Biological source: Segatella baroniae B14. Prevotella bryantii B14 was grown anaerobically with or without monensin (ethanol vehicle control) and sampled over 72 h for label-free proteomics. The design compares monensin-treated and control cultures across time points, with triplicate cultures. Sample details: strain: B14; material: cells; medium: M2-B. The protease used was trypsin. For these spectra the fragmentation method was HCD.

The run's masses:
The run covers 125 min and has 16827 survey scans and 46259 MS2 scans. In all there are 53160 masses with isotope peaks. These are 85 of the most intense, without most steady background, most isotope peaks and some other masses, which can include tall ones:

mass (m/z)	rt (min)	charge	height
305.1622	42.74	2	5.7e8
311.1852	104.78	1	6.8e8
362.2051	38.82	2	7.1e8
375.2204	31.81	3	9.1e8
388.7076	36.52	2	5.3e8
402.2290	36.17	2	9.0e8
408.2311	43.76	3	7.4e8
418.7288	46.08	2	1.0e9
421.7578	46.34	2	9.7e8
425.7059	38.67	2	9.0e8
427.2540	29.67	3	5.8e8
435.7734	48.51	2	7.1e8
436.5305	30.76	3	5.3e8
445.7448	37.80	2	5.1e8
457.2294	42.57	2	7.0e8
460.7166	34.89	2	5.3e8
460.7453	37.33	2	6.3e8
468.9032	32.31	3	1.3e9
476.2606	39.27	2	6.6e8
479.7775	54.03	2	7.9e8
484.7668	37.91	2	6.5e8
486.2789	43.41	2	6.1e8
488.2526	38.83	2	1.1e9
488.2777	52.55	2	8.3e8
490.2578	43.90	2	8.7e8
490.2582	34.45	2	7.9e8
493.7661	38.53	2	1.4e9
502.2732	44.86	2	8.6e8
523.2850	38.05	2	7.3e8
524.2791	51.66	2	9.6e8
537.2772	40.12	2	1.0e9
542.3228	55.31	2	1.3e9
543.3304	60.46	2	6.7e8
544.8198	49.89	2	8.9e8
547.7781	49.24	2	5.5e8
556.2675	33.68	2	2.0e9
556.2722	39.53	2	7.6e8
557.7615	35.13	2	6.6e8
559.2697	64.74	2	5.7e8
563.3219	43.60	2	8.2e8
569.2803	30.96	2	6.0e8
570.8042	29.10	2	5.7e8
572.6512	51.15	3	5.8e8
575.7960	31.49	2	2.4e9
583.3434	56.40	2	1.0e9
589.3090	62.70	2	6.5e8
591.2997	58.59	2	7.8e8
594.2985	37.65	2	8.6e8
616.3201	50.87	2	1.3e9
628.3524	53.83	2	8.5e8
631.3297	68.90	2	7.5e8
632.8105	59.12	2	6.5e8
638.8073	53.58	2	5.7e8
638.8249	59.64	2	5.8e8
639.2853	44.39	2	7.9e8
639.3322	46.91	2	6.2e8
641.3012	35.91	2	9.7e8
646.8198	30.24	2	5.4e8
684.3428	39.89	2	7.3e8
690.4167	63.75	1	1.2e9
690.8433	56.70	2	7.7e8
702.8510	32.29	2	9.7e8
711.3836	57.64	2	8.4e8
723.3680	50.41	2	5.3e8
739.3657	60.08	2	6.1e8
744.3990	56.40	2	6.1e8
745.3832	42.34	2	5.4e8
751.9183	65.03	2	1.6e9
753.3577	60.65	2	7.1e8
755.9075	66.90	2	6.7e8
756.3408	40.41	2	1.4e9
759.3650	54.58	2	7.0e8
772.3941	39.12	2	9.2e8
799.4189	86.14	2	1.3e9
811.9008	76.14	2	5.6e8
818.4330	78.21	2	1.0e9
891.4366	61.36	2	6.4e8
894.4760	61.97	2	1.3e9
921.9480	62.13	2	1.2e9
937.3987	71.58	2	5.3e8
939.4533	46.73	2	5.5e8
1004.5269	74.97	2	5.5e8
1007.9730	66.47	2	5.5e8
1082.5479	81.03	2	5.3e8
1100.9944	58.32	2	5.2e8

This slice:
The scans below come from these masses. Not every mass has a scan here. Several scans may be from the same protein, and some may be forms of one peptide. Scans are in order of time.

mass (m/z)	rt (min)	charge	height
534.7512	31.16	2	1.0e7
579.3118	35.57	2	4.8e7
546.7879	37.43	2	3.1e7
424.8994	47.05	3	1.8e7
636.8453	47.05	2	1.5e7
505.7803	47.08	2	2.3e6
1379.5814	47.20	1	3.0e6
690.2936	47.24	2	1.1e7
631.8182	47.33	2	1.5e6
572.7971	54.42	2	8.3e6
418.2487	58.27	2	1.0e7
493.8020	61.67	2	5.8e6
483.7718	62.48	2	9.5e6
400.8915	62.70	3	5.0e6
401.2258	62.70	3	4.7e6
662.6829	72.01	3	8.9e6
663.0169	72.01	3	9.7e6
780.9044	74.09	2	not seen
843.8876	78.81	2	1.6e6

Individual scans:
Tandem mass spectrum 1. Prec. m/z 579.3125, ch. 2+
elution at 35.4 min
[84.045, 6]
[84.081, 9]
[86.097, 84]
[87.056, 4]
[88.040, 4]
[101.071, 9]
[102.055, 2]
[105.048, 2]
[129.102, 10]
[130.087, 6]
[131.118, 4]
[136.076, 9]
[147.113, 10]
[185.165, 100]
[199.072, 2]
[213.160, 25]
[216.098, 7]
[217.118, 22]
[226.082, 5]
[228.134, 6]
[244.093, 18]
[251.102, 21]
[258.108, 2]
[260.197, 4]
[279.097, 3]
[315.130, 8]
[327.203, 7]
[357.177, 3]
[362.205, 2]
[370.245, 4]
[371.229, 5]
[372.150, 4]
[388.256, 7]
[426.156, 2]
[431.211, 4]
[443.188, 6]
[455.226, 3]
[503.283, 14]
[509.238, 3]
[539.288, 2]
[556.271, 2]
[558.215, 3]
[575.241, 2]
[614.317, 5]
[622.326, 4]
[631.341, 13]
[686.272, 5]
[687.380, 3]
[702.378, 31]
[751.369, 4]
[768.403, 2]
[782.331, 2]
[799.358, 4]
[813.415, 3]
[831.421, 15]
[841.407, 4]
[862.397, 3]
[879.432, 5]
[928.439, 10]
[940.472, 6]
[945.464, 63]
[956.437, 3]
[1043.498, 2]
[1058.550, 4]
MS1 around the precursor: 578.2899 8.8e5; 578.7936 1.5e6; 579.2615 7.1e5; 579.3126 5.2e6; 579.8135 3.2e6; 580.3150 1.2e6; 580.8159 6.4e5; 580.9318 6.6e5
Candidate peptides: {"VINEAQDQIK": 0.99}
Labelled peaks: 147.113 (y1), 260.197 (y2), 388.256 (y3), 503.283 (y4), 631.341 (y5), 702.378 (y6), 831.421 (y7), 945.464 (y8), 1058.550 (y9), 213.160 (b2), 327.203 (b3), 129.102 (y1-H2O), 130.087 (y1-NH3), 370.245 (y3-H2O), 371.229 (y3-NH3), 614.317 (y5-NH3), 813.415 (y7-H2O), 928.439 (y8-NH3), 185.165 (a2), 216.098 (int(NE-CO)), 226.082 (int(NE-H2O)), 228.134 (int(IN)), 244.093 (int(NE)), 315.130 (int(NEA)), 357.177 (int(INE)), 372.150 (int(QDQ)), 443.188 (int(NEAQ)), 84.045 (Imm-E-H2O), 84.081 (Imm-K-NH3), 86.097 (Imm-L/I), 87.056 (Imm-N), 88.040 (Imm-D), 101.071 (Imm-Q), 102.055 (Imm-E)
Likely also present: DYQELM[Oxidation]NTK, charge 2, m/z 579.26; its peaks: 279.097 (b2), 362.205 (y3), 509.238 (y4), 622.326 (y5), 751.369 (y6)

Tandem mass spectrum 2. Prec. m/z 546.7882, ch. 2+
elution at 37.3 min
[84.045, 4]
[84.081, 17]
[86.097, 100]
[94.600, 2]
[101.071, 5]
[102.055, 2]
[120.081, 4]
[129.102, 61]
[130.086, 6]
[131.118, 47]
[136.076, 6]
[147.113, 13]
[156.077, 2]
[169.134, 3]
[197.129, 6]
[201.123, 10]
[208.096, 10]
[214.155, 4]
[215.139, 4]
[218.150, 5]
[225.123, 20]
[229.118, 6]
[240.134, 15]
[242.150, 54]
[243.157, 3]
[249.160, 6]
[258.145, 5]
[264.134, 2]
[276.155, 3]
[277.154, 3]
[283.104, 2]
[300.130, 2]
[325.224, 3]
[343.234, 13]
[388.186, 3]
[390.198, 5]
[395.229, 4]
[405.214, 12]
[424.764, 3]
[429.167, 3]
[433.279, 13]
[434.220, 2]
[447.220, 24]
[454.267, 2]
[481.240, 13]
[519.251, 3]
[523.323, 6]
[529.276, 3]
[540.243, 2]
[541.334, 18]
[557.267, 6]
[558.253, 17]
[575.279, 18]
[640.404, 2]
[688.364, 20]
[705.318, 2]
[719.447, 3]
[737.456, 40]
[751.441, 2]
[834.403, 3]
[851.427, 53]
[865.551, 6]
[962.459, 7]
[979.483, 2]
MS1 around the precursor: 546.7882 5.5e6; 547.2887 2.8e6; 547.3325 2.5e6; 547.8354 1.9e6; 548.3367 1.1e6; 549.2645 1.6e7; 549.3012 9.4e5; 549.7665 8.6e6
Candidate peptides: {"LQYIQGNEK": 0.99}
Labelled peaks: 147.113 (y1), 276.155 (y2), 390.198 (y3), 447.220 (y4), 575.279 (y5), 688.364 (y6), 851.427 (y7), 979.483 (y8), 242.150 (b2), 405.214 (b3), 129.102 (y1-H2O), 130.086 (y1-NH3), 258.145 (y2-H2O), 557.267 (y5-H2O), 558.253 (y5-NH3), 834.403 (y7-NH3), 962.459 (y8-NH3), 481.240 (y8-H2O(2+)), 225.123 (b2-NH3), 388.186 (b3-NH3), 214.155 (a2), 249.160 (int(YI-CO)), 277.154 (int(YI)), 300.130 (int(QGN)), 84.045 (Imm-E-H2O), 84.081 (Imm-K-NH3), 86.097 (Imm-L/I), 101.071 (Imm-Q), 102.055 (Imm-E), 136.076 (Imm-Y)

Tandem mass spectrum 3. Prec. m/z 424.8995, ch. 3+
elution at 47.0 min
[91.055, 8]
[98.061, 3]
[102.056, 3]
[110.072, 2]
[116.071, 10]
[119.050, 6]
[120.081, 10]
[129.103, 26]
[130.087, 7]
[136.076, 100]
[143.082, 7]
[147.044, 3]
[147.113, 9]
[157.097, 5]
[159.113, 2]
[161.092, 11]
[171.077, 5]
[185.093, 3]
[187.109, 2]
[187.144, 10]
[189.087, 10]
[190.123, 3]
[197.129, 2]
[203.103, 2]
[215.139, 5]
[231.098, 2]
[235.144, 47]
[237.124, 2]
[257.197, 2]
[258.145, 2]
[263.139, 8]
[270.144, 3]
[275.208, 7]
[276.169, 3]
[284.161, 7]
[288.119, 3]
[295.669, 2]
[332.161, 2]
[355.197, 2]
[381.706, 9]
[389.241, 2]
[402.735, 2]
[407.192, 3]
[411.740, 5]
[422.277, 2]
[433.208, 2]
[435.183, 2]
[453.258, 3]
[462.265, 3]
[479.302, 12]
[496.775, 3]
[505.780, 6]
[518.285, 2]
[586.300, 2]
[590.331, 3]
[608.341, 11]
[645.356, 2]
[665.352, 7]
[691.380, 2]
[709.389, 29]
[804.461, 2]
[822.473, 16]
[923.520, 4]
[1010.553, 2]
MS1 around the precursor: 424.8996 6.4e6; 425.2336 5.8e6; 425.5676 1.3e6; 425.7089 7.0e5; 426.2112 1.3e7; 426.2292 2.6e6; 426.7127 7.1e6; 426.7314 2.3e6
Candidate peptides: {"YVSTLTEGFKK": 0.99}
Labelled peaks: 147.113 (y1), 275.208 (y2), 422.277 (y3), 479.302 (y4), 608.341 (y5), 709.389 (y6), 355.197 (y6(2+)), 822.473 (y7), 411.740 (y7(2+)), 923.520 (y8), 462.265 (y8(2+)), 1010.553 (y9), 505.780 (y9(2+)), 263.139 (b2), 665.352 (b6), 129.103 (y1-H2O), 130.087 (y1-NH3), 257.197 (y2-H2O), 590.331 (y5-H2O), 295.669 (y5-H2O(2+)), 691.380 (y6-H2O), 804.461 (y7-H2O), 402.735 (y7-H2O(2+)), 453.258 (y8-H2O(2+)), 496.775 (y9-H2O(2+)), 332.161 (b3-H2O), 433.208 (b4-H2O), 235.144 (a2), 159.113 (int(VS-CO)), 161.092 (int(ST-CO)), 171.077 (int(ST-H2O)), 187.109 (int(VS)), 187.144 (int(TL-CO)), 189.087 (int(ST)), 197.129 (int(TL-H2O)), 203.103 (int(TE-CO)), 215.139 (int(TL)), 231.098 (int(TE)), 276.169 (int(FK)), 288.119 (int(TEG)), 102.056 (Imm-E), 120.081 (Imm-F), 136.076 (Imm-Y)

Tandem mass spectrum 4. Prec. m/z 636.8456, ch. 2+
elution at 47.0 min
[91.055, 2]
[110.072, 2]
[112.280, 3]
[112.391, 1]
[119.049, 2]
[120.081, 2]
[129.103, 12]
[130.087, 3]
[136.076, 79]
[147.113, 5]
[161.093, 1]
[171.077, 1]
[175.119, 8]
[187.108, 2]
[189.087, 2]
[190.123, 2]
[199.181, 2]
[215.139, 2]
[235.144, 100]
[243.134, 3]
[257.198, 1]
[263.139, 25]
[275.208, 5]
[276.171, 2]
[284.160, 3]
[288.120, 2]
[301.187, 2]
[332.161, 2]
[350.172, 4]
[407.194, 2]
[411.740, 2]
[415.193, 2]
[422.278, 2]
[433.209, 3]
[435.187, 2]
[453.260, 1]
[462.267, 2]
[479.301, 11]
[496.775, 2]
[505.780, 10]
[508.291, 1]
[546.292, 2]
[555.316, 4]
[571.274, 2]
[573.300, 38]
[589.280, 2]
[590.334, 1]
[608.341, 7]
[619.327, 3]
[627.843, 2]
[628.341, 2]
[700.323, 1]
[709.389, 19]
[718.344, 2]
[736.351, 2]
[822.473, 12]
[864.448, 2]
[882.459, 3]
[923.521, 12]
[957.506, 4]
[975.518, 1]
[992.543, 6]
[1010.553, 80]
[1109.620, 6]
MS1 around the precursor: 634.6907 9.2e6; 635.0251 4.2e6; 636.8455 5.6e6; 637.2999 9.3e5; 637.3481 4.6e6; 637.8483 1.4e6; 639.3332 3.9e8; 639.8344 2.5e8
Same neutral mass as scan 3, in a different charge state and at about the same time. Shared peaks include that scan's y5, y6, y7, y7(2+), y8, y8(2+), y9 and y9(2+).
Candidate peptides: {"YVSTLTEGFKK": 0.99}
Labelled peaks: 147.113 (y1), 275.208 (y2), 422.278 (y3), 479.301 (y4), 608.341 (y5), 709.389 (y6), 822.473 (y7), 411.740 (y7(2+)), 923.521 (y8), 462.267 (y8(2+)), 1010.553 (y9), 505.780 (y9(2+)), 1109.620 (y10), 555.316 (y10(2+)), 263.139 (b2), 350.172 (b3), 129.103 (y1-H2O), 130.087 (y1-NH3), 257.198 (y2-H2O), 590.334 (y5-H2O), 453.260 (y8-H2O(2+)), 992.543 (y9-H2O), 496.775 (y9-H2O(2+)), 332.161 (b3-H2O), 433.209 (b4-H2O), 546.292 (b5-H2O), 235.144 (a2), 627.843 (parent-H2O(2+)), 161.093 (int(ST-CO)), 171.077 (int(ST-H2O)), 187.108 (int(VS)), 189.087 (int(ST)), 215.139 (int(TL)), 276.171 (int(FK)), 288.120 (int(TEG)), 435.187 (int(TEGF)), 120.081 (Imm-F), 136.076 (Imm-Y), 628.341 (parent-H2O(2+) M+1)

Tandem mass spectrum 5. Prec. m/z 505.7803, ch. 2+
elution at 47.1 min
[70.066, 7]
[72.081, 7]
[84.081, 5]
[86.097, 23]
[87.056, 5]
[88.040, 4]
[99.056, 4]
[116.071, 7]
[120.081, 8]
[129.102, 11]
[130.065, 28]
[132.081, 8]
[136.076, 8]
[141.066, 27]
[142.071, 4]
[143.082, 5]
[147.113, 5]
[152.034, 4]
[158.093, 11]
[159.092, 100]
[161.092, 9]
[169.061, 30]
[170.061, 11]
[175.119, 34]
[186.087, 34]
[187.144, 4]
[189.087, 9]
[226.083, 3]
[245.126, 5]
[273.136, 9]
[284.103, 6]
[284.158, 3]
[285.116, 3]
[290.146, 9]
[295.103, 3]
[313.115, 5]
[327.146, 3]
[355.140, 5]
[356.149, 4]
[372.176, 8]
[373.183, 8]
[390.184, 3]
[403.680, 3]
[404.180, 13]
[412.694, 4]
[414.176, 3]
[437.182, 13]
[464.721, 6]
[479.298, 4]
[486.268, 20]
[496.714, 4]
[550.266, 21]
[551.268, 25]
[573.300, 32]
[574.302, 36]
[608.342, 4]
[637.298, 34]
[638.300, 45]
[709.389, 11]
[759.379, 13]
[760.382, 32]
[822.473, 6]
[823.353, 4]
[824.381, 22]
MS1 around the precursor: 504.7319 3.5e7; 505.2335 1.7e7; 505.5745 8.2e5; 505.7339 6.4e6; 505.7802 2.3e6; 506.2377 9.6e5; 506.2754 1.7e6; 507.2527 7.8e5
Compared with scan 4, the neutral mass is about 262.13 Da lighter. The peaks in common include that scan's y1, y4, y5, y6 and y7.
Candidate peptides: {"STLTEGFKK": 0.85}
Labelled peaks: 147.113 (y1), 479.298 (y4), 608.342 (y5), 709.389 (y6), 822.473 (y7), 189.087 (b2), 129.102 (y1-H2O), 284.158 (b3-H2O), 161.092 (a2), 84.081 (Imm-K-NH3), 86.097 (Imm-L/I), 120.081 (Imm-F)

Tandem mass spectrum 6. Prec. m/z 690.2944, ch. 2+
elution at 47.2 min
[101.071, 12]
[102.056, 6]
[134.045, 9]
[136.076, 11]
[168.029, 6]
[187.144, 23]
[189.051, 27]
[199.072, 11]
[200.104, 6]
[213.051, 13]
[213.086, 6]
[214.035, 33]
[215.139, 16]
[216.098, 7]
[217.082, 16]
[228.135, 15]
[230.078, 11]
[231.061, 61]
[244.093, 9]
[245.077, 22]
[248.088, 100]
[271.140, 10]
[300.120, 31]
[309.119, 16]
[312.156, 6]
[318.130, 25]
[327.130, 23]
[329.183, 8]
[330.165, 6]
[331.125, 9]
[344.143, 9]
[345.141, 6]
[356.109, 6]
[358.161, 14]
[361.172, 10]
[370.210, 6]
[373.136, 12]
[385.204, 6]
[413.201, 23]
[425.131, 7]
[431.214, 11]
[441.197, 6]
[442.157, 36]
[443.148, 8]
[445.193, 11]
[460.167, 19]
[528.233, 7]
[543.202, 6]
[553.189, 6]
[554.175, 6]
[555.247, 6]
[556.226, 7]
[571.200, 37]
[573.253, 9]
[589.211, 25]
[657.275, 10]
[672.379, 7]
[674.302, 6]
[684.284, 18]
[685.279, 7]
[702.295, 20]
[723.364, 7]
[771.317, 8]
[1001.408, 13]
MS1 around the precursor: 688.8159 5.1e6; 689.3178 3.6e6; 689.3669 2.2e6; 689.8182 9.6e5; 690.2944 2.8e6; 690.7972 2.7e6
Candidate peptides: {"ESQDEISETIND": 0.99}
Labelled peaks: 134.045 (y1), 248.088 (y2), 361.172 (y3), 217.082 (b2), 345.141 (b3), 460.167 (b4), 589.211 (b5), 702.295 (b6), 230.078 (y2-H2O), 231.061 (y2-NH3), 344.143 (y3-NH3), 445.193 (y4-NH3), 573.253 (y5-H2O), 199.072 (b2-H2O), 327.130 (b3-H2O), 442.157 (b4-H2O), 571.200 (b5-H2O), 684.284 (b6-H2O), 771.317 (b7-H2O), 1001.408 (b9-H2O), 102.056 (a1), 674.302 (a6), 187.144 (int(TI-CO)), 215.139 (int(TI)), 216.098 (int(SQ)), 228.135 (int(IN)), 244.093 (int(QD)), 245.077 (int(DE)), 300.120 (int(SET-H2O)), 312.156 (int(EIS-H2O)), 318.130 (int(SET)), 329.183 (int(TIN)), 330.165 (int(EIS)), 331.125 (int(SQD)), 358.161 (int(DEI)), 373.136 (int(QDE)), 431.214 (int(ISET)), 101.071 (Imm-Q)

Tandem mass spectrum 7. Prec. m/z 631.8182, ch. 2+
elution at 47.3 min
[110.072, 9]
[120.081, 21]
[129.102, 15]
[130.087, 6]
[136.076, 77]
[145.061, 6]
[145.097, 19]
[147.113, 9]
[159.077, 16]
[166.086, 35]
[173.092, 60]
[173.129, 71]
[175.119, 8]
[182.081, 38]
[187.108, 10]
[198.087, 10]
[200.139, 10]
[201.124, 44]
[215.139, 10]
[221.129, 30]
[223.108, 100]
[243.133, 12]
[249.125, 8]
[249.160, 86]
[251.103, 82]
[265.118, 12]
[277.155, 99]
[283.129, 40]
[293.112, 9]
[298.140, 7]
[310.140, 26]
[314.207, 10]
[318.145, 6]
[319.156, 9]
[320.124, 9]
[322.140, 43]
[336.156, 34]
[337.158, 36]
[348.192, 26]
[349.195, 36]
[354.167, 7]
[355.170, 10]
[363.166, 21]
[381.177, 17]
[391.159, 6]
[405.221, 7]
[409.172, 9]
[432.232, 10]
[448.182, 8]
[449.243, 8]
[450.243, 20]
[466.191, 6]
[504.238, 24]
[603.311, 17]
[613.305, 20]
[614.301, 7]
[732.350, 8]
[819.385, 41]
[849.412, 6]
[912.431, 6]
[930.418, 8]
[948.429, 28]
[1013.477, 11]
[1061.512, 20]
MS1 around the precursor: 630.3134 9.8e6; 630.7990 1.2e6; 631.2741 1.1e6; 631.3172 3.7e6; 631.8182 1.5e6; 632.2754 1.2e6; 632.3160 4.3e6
Candidate peptides: {"SLLESEVGQGDK at M+1": 0.99}
Labelled peaks: 147.113 (y1), 504.238 (y5), 603.311 (y6), 732.350 (y7), 819.385 (y8), 948.429 (y9), 1061.512 (y10), 201.124 (b2), 314.207 (b3), 129.102 (y1-H2O), 130.087 (y1-NH3), 930.418 (y9-H2O), 173.129 (a2)

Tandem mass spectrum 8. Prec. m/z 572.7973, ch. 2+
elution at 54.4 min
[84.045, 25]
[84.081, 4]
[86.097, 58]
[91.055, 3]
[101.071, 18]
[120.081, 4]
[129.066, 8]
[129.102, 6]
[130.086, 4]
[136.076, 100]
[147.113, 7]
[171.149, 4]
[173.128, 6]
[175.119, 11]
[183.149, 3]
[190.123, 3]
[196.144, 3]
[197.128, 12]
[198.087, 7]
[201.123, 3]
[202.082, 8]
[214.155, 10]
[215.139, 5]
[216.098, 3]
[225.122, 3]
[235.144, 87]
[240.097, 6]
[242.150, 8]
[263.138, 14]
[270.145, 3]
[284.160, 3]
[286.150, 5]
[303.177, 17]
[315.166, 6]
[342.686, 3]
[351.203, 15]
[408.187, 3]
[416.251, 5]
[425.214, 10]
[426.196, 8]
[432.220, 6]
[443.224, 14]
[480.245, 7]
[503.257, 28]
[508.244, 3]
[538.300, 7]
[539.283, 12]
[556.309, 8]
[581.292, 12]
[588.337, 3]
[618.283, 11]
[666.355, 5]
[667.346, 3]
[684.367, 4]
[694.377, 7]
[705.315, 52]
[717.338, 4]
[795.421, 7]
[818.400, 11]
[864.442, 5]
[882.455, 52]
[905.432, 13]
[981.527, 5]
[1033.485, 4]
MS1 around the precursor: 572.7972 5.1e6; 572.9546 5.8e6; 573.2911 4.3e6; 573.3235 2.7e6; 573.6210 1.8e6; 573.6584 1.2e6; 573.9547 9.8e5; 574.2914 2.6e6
Compared with scan 4, the neutral mass is about 128.10 Da lighter. Recurring here: that scan's b2 and y1. Moved by the same mass: scan 4's y4 to 351.203 (y3 here), y5 to 480.245 (y4 here), y6 to 581.292 (y5 here), y7 to 694.377 (y6 here), y8 to 795.421 (y7 here).
Candidate peptides: {"YVSTLTEGFK": 0.99}
Labelled peaks: 147.113 (y1), 351.203 (y3), 480.245 (y4), 581.292 (y5), 694.377 (y6), 795.421 (y7), 882.455 (y8), 981.527 (y9), 263.138 (b2), 129.102 (y1-H2O), 130.086 (y1-NH3), 864.442 (y8-H2O), 235.144 (a2), 197.128 (int(TL-H2O)), 215.139 (int(TL)), 84.045 (Imm-E-H2O), 84.081 (Imm-K-NH3), 86.097 (Imm-L/I), 120.081 (Imm-F), 136.076 (Imm-Y)
Likely also present: QISNLQQSISDAEQR, charge 3, m/z 572.95; its peaks: 175.119 (y1), 242.150 (b2), 303.177 (y2), 432.220 (y3), 443.224 (b4), 503.257 (y4), 556.309 (b5), 618.283 (y5), 684.367 (b6), 705.315 (y6), 818.400 (y7), 905.432 (y8), 1033.485 (y9)

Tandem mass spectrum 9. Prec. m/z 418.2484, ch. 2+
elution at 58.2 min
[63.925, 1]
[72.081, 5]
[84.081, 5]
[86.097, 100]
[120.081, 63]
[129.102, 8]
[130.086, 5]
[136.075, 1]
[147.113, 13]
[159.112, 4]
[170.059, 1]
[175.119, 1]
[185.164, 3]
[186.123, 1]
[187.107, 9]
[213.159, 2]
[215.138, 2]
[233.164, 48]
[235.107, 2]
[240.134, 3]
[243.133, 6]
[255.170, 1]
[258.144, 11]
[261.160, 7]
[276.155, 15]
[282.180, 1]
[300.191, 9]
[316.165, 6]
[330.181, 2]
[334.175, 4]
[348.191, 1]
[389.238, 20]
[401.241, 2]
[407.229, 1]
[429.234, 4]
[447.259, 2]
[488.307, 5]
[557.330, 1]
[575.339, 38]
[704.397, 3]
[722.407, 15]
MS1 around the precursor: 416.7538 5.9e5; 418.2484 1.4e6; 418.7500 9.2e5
Candidate peptides: {"LFSVLEK": 0.99}
Labelled peaks: 147.113 (y1), 276.155 (y2), 389.238 (y3), 488.307 (y4), 575.339 (y5), 722.407 (y6), 261.160 (b2), 348.191 (b3), 447.259 (b4), 129.102 (y1-H2O), 130.086 (y1-NH3), 258.144 (y2-H2O), 557.330 (y5-H2O), 704.397 (y6-H2O), 330.181 (b3-H2O), 233.164 (a2), 159.112 (int(SV-CO)), 185.164 (int(VL-CO)), 187.107 (int(SV)), 213.159 (int(VL)), 215.138 (int(LE-CO)), 235.107 (int(FS)), 243.133 (int(LE)), 282.180 (int(SVL-H2O)), 300.191 (int(SVL)), 316.165 (int(FSV-H2O)), 334.175 (int(FSV)), 429.234 (int(SVLE)), 72.081 (Imm-V), 84.081 (Imm-K-NH3), 86.097 (Imm-L/I), 120.081 (Imm-F)

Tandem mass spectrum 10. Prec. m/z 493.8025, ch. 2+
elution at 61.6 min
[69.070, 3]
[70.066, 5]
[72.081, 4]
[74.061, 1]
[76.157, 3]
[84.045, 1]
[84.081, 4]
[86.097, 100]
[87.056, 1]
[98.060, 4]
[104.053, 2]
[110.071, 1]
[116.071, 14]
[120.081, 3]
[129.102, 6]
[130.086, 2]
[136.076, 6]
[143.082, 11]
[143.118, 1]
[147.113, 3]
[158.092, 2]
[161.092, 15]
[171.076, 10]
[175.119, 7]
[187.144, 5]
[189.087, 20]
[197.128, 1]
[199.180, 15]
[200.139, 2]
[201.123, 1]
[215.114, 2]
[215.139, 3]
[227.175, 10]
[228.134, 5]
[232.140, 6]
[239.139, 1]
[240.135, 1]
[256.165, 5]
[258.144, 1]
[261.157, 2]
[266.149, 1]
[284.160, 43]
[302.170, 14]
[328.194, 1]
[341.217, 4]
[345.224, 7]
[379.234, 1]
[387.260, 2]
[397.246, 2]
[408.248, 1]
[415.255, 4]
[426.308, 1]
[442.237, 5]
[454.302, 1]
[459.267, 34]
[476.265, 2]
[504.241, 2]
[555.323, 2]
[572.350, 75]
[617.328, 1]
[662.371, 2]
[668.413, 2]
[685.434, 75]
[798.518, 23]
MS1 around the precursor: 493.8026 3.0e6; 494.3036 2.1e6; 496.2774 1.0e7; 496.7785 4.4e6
Candidate peptides: {"STILLNIGR": 0.99}
Labelled peaks: 175.119 (y1), 232.140 (y2), 345.224 (y3), 459.267 (y4), 572.350 (y5), 685.434 (y6), 798.518 (y7), 189.087 (b2), 302.170 (b3), 415.255 (b4), 158.092 (y1-NH3), 215.114 (y2-NH3), 328.194 (y3-NH3), 442.237 (y4-NH3), 555.323 (y5-NH3), 668.413 (y6-NH3), 171.076 (b2-H2O), 284.160 (b3-H2O), 397.246 (b4-H2O), 161.092 (a2), 387.260 (a4), 187.144 (int(TI-CO)), 197.128 (int(TI-H2O)), 199.180 (int(IL-CO)), 200.139 (int(LN-CO)), 215.139 (int(TI)), 227.175 (int(IL)), 228.134 (int(LN)), 341.217 (int(LLN)), 454.302 (int(ILLN)), 74.061 (Imm-T), 86.097 (Imm-L/I), 87.056 (Imm-N)

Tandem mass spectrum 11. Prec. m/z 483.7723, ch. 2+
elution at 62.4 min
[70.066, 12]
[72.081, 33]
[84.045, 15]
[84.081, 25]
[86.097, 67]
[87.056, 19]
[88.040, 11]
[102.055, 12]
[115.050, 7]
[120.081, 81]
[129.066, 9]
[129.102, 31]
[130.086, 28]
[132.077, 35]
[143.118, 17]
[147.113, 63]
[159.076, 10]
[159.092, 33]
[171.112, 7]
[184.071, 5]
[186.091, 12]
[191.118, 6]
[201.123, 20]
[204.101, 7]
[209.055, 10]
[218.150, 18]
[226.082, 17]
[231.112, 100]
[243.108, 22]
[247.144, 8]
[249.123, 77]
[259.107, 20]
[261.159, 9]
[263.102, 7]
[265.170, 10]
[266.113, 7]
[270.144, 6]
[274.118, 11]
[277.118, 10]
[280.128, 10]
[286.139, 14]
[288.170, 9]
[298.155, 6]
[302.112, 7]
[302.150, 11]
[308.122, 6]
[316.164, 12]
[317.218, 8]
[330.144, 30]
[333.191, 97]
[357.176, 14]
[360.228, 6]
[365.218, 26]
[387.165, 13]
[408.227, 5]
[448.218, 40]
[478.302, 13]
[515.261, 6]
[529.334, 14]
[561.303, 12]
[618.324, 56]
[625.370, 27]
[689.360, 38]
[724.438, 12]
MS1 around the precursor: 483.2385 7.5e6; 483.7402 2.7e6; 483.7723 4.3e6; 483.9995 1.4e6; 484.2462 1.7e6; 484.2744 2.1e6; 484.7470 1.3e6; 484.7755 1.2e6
Candidate peptides: {"NQVFLFAK": 0.99}
Labelled peaks: 147.113 (y1), 218.150 (y2), 365.218 (y3), 478.302 (y4), 625.370 (y5), 724.438 (y6), 243.108 (b2), 129.102 (y1-H2O), 130.086 (y1-NH3), 201.123 (y2-NH3), 226.082 (b2-NH3), 87.056 (a1), 360.228 (int(VFL)), 408.227 (int(FLF)), 72.081 (Imm-V), 84.045 (Imm-Q-NH3), 84.081 (Imm-K-NH3), 86.097 (Imm-L/I), 120.081 (Imm-F)
Likely also present: EFAGIDWK, charge 2, m/z 483.24; its peaks: 277.118 (b2), 333.191 (y2), 448.218 (y3), 561.303 (y4), 618.324 (y5), 689.360 (y6)

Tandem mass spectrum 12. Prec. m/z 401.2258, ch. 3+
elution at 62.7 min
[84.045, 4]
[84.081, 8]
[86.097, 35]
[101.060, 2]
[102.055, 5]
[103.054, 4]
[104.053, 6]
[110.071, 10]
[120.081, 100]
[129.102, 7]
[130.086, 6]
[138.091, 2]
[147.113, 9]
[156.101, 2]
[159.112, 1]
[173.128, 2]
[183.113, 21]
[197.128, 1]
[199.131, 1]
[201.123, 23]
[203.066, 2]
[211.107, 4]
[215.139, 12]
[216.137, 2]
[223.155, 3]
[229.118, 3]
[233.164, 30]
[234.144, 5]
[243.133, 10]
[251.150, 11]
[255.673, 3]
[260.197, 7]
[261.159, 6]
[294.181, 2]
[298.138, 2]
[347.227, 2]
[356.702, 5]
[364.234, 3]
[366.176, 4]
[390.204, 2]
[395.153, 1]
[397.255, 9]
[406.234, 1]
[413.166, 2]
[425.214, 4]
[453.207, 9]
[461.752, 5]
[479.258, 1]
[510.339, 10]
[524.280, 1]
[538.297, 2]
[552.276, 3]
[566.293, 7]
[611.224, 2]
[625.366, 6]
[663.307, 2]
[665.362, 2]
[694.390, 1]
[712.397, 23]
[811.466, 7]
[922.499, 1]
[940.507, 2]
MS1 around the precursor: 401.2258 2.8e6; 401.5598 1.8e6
Candidate peptides: {"FLEVSDLHLK at M+1": 0.99}
Labelled peaks: 147.113 (y1), 260.197 (y2), 397.255 (y3), 199.131 (y3(2+)), 510.339 (y4), 255.673 (y4(2+)), 625.366 (y5), 712.397 (y6), 356.702 (y6(2+)), 811.466 (y7), 406.234 (y7(2+)), 940.507 (y8), 261.159 (b2), 390.204 (b3), 129.102 (y1-H2O), 130.086 (y1-NH3), 694.390 (y6-H2O), 922.499 (y8-H2O), 461.752 (y8-H2O(2+)), 233.164 (a2), 201.123 (int(EV-CO)), 203.066 (int(SD)), 211.107 (int(EV-H2O)), 215.139 (int(LE-CO)), 223.155 (int(LH-CO)), 229.118 (int(EV)), 243.133 (int(LE)), 251.150 (int(LH)), 364.234 (int(LHL)), 366.176 (int(DLH)), 453.207 (int(SDLH)), 479.258 (int(DLHL)), 84.045 (Imm-E-H2O), 84.081 (Imm-K-NH3), 86.097 (Imm-L/I), 102.055 (Imm-E), 110.071 (Imm-H), 120.081 (Imm-F)

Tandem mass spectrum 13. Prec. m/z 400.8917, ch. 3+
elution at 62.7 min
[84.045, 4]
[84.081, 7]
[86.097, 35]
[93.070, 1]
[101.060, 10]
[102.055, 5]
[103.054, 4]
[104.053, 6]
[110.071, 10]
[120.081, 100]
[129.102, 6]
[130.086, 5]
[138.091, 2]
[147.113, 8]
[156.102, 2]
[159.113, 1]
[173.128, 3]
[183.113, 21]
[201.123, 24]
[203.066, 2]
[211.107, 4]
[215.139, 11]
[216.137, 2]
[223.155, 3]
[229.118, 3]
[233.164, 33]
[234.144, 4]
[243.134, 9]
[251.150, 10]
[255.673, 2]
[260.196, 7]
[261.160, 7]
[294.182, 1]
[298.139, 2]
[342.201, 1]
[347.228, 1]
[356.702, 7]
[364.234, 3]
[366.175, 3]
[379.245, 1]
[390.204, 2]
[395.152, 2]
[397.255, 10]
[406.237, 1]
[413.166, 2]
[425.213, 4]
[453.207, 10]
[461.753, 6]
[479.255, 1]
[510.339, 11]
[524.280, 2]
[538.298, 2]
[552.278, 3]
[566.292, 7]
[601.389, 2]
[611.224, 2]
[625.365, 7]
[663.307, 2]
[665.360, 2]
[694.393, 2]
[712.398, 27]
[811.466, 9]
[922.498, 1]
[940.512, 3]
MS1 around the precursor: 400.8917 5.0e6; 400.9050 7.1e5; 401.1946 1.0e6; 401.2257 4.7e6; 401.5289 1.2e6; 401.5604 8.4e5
Candidate peptides: {"FLEVSDLHLK": 0.99}
Labelled peaks: 147.113 (y1), 260.196 (y2), 397.255 (y3), 510.339 (y4), 255.673 (y4(2+)), 625.365 (y5), 712.398 (y6), 356.702 (y6(2+)), 811.466 (y7), 406.237 (y7(2+)), 940.512 (y8), 261.160 (b2), 390.204 (b3), 129.102 (y1-H2O), 130.086 (y1-NH3), 379.245 (y3-H2O), 694.393 (y6-H2O), 922.498 (y8-H2O), 461.753 (y8-H2O(2+)), 233.164 (a2), 201.123 (int(EV-CO)), 203.066 (int(SD)), 211.107 (int(EV-H2O)), 215.139 (int(LE-CO)), 223.155 (int(LH-CO)), 229.118 (int(EV)), 243.134 (int(LE)), 251.150 (int(LH)), 342.201 (int(LEV)), 364.234 (int(LHL)), 366.175 (int(DLH)), 453.207 (int(SDLH)), 84.045 (Imm-E-H2O), 84.081 (Imm-K-NH3), 86.097 (Imm-L/I), 102.055 (Imm-E), 110.071 (Imm-H), 120.081 (Imm-F)

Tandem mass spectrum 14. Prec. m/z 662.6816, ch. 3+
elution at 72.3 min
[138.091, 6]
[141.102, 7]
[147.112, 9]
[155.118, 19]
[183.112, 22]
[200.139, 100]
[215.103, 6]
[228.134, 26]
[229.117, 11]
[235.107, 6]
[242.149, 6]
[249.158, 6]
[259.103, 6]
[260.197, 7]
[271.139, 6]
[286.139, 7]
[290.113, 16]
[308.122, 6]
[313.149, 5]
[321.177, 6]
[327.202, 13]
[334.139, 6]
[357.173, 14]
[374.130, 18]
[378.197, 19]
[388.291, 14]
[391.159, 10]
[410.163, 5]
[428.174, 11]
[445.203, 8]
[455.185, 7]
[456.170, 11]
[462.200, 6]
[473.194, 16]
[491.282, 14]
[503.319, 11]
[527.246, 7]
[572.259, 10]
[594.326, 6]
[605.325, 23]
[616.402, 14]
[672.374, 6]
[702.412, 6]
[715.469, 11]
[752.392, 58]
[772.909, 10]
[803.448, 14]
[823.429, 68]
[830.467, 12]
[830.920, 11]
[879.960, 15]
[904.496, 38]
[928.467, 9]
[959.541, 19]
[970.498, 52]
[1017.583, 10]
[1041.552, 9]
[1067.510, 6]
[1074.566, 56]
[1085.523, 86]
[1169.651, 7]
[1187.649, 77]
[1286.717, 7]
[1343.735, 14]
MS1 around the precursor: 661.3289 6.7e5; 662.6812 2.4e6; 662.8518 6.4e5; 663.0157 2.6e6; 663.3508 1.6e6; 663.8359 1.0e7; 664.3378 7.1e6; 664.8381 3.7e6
Candidate peptides: {"NLVDSNGVIDEDVLDKLK": 0.99}
Labelled peaks: 147.112 (y1), 260.197 (y2), 388.291 (y3), 503.319 (y4), 616.402 (y5), 715.469 (y6), 959.541 (y8), 1074.566 (y9), 1187.649 (y10), 594.326 (y10(2+)), 1286.717 (y11), 1343.735 (y12), 672.374 (y12(2+)), 772.909 (y14(2+)), 879.960 (y16(2+)), 228.134 (b2), 327.202 (b3), 1169.651 (y10-H2O), 200.139 (a2), 259.103 (int(SNG)), 271.139 (int(NGV)), 374.130 (int(DSNG))

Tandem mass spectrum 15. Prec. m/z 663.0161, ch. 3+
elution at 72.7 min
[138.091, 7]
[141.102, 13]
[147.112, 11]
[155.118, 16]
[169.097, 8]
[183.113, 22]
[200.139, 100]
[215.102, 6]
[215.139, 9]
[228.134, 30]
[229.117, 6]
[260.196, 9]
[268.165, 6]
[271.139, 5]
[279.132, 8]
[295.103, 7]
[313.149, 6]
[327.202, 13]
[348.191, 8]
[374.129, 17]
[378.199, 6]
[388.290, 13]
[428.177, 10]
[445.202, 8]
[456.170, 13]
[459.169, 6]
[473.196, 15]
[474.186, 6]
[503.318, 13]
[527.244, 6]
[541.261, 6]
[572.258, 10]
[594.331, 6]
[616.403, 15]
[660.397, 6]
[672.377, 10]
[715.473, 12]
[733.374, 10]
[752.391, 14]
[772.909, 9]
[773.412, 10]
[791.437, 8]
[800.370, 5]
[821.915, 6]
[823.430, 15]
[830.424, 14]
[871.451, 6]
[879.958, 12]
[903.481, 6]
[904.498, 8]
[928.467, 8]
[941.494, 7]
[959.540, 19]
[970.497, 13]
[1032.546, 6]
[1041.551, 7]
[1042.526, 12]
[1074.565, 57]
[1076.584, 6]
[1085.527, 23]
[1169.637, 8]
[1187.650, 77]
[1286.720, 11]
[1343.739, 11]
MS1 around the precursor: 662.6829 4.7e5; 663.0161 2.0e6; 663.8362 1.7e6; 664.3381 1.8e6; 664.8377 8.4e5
Candidate peptides: {"NLVDSNGVIDEDVLDKLK at M+1": 0.99}
Labelled peaks: 147.112 (y1), 260.196 (y2), 388.290 (y3), 503.318 (y4), 616.403 (y5), 715.473 (y6), 959.540 (y8), 1074.565 (y9), 1187.650 (y10), 594.331 (y10(2+)), 1286.720 (y11), 1343.739 (y12), 672.377 (y12(2+)), 772.909 (y14(2+)), 830.424 (y15(2+)), 879.958 (y16(2+)), 228.134 (b2), 327.202 (b3), 1169.637 (y10-H2O), 821.915 (y15-NH3(2+)), 871.451 (y16-NH3(2+)), 200.139 (a2), 215.102 (int(VD)), 229.117 (int(ID)), 271.139 (int(NGV)), 374.129 (int(DSNG)), 459.169 (int(DEDV)), 773.412 (y14(2+) M+1)

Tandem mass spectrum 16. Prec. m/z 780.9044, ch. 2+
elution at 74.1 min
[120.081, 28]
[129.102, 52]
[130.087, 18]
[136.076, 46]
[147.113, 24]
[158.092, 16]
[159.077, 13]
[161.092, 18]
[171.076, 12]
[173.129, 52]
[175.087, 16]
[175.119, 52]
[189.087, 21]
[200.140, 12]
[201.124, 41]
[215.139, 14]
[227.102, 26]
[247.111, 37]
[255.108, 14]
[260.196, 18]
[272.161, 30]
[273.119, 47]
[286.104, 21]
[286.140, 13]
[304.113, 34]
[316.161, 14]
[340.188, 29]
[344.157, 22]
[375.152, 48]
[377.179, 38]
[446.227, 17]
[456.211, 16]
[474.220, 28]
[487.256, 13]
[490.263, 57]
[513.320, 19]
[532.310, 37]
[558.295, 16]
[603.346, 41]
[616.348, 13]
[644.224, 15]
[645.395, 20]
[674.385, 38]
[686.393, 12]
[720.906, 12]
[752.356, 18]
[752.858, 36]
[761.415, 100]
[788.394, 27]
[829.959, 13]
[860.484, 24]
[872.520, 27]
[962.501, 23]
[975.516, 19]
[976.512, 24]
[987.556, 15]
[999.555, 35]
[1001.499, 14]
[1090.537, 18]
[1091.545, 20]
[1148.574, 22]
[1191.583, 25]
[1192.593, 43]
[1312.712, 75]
Candidate peptides: {"ELGIFNVGDGDGIVR": 0.80}
Labelled peaks: 175.119 (y1), 616.348 (y6), 788.394 (y8), 1001.499 (y10), 1148.574 (y11), 158.092 (y1-NH3), 215.139 (a2), 272.161 (a3), 120.081 (Imm-F)
Likely also present: ASNAPELFAKPDIDGGLIGGASLK, charge 3, m/z 781.08; its peaks: 147.113 (y1), 159.077 (b2), 260.196 (y2), 273.119 (b3), 344.157 (b4), 532.310 (y6), 645.395 (y7), 872.520 (y10), 987.556 (y11), 1312.712 (y14)

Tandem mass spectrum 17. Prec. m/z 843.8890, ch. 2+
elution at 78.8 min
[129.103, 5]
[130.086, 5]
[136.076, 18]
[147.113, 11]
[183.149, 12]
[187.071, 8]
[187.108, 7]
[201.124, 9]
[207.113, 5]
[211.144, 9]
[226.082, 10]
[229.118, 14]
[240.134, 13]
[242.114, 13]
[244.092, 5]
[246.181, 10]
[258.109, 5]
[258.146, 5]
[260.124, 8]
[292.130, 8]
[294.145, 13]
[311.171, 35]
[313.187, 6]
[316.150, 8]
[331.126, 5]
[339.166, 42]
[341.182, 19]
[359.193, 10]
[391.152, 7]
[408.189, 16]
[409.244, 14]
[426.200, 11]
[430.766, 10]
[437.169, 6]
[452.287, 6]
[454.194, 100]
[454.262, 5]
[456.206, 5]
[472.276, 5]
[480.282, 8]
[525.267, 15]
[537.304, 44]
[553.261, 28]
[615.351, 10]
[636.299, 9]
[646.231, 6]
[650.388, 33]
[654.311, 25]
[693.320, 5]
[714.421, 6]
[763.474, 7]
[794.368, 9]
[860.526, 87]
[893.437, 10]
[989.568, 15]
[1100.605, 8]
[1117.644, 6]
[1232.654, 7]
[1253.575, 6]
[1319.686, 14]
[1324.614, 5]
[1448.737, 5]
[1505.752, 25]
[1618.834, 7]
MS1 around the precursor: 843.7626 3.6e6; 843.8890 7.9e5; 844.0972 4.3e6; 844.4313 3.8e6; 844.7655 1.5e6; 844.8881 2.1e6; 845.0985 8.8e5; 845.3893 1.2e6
Candidate peptides: {"YAQAYEFFDEYLK": 0.90}
Labelled peaks: 147.113 (y1), 1253.575 (y9), 1324.614 (y10), 129.103 (y1-H2O), 130.086 (y1-NH3), 207.113 (a2), 136.076 (Imm-Y)

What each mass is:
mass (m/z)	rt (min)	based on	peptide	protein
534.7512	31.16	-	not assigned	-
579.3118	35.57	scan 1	VINEAQDQIK	Putative tetratricopeptide repeat domain protein (D8DWG4)
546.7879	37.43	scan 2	LQYIQGNEK	Putative tetratricopeptide repeat domain protein (D8DWG4)
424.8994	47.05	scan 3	YVSTLTEGFKK	Putative tetratricopeptide repeat domain protein (D8DWG4)
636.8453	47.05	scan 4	YVSTLTEGFKK	Putative tetratricopeptide repeat domain protein (D8DWG4)
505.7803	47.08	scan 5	STLTEGFKK	Putative tetratricopeptide repeat domain protein (D8DWG4)
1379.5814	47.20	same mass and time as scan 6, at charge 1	ESQDEISETIND	Uncharacterized protein (D8DYW4)
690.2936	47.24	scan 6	ESQDEISETIND	Uncharacterized protein (D8DYW4)
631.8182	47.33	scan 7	SLLESEVGQGDK at M+1	Uncharacterized protein (D8DYW4)
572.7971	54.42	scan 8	YVSTLTEGFK	Putative tetratricopeptide repeat domain protein (D8DWG4)
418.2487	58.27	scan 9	LFSVLEK	Putative tetratricopeptide repeat domain protein (D8DWG4)
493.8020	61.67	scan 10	STILLNIGR	Putative tetratricopeptide repeat domain protein (D8DWG4)
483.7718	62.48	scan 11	NQVFLFAK	Putative tetratricopeptide repeat domain protein (D8DWG4)
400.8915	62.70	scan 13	FLEVSDLHLK	Uncharacterized protein (D8DYW4)
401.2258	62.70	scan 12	FLEVSDLHLK at M+1	Uncharacterized protein (D8DYW4)
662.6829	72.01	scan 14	NLVDSNGVIDEDVLDKLK	Uncharacterized protein (D8DYW4)
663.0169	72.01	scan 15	NLVDSNGVIDEDVLDKLK at M+1	Uncharacterized protein (D8DYW4)
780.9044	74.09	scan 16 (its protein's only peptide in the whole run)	ELGIFNVGDGDGIVR (uncertain)	kduI, if the peptide is right (rests on one peptide)
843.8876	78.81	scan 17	YAQAYEFFDEYLK	Putative tetratricopeptide repeat domain protein (D8DWG4)

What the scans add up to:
- Scans 1, 2, 3, 4, 5, 8, 9, 10, 11 and 17: 9 peptides of Putative tetratricopeptide repeat domain protein (PBR_1997, D8DWG4, Segatella baroniae). These scans cover residues 28-37, 74-82, 101-107, 153-165, 238-248 and 287-303 of its 364 residues.
- Scans 6, 7, 12, 13, 14 and 15: 4 peptides of Uncharacterized protein (PBR_2609, D8DYW4, Segatella baroniae). These scans cover residues 13-22, 32-49, 54-65 and 101-112 of its 112 residues.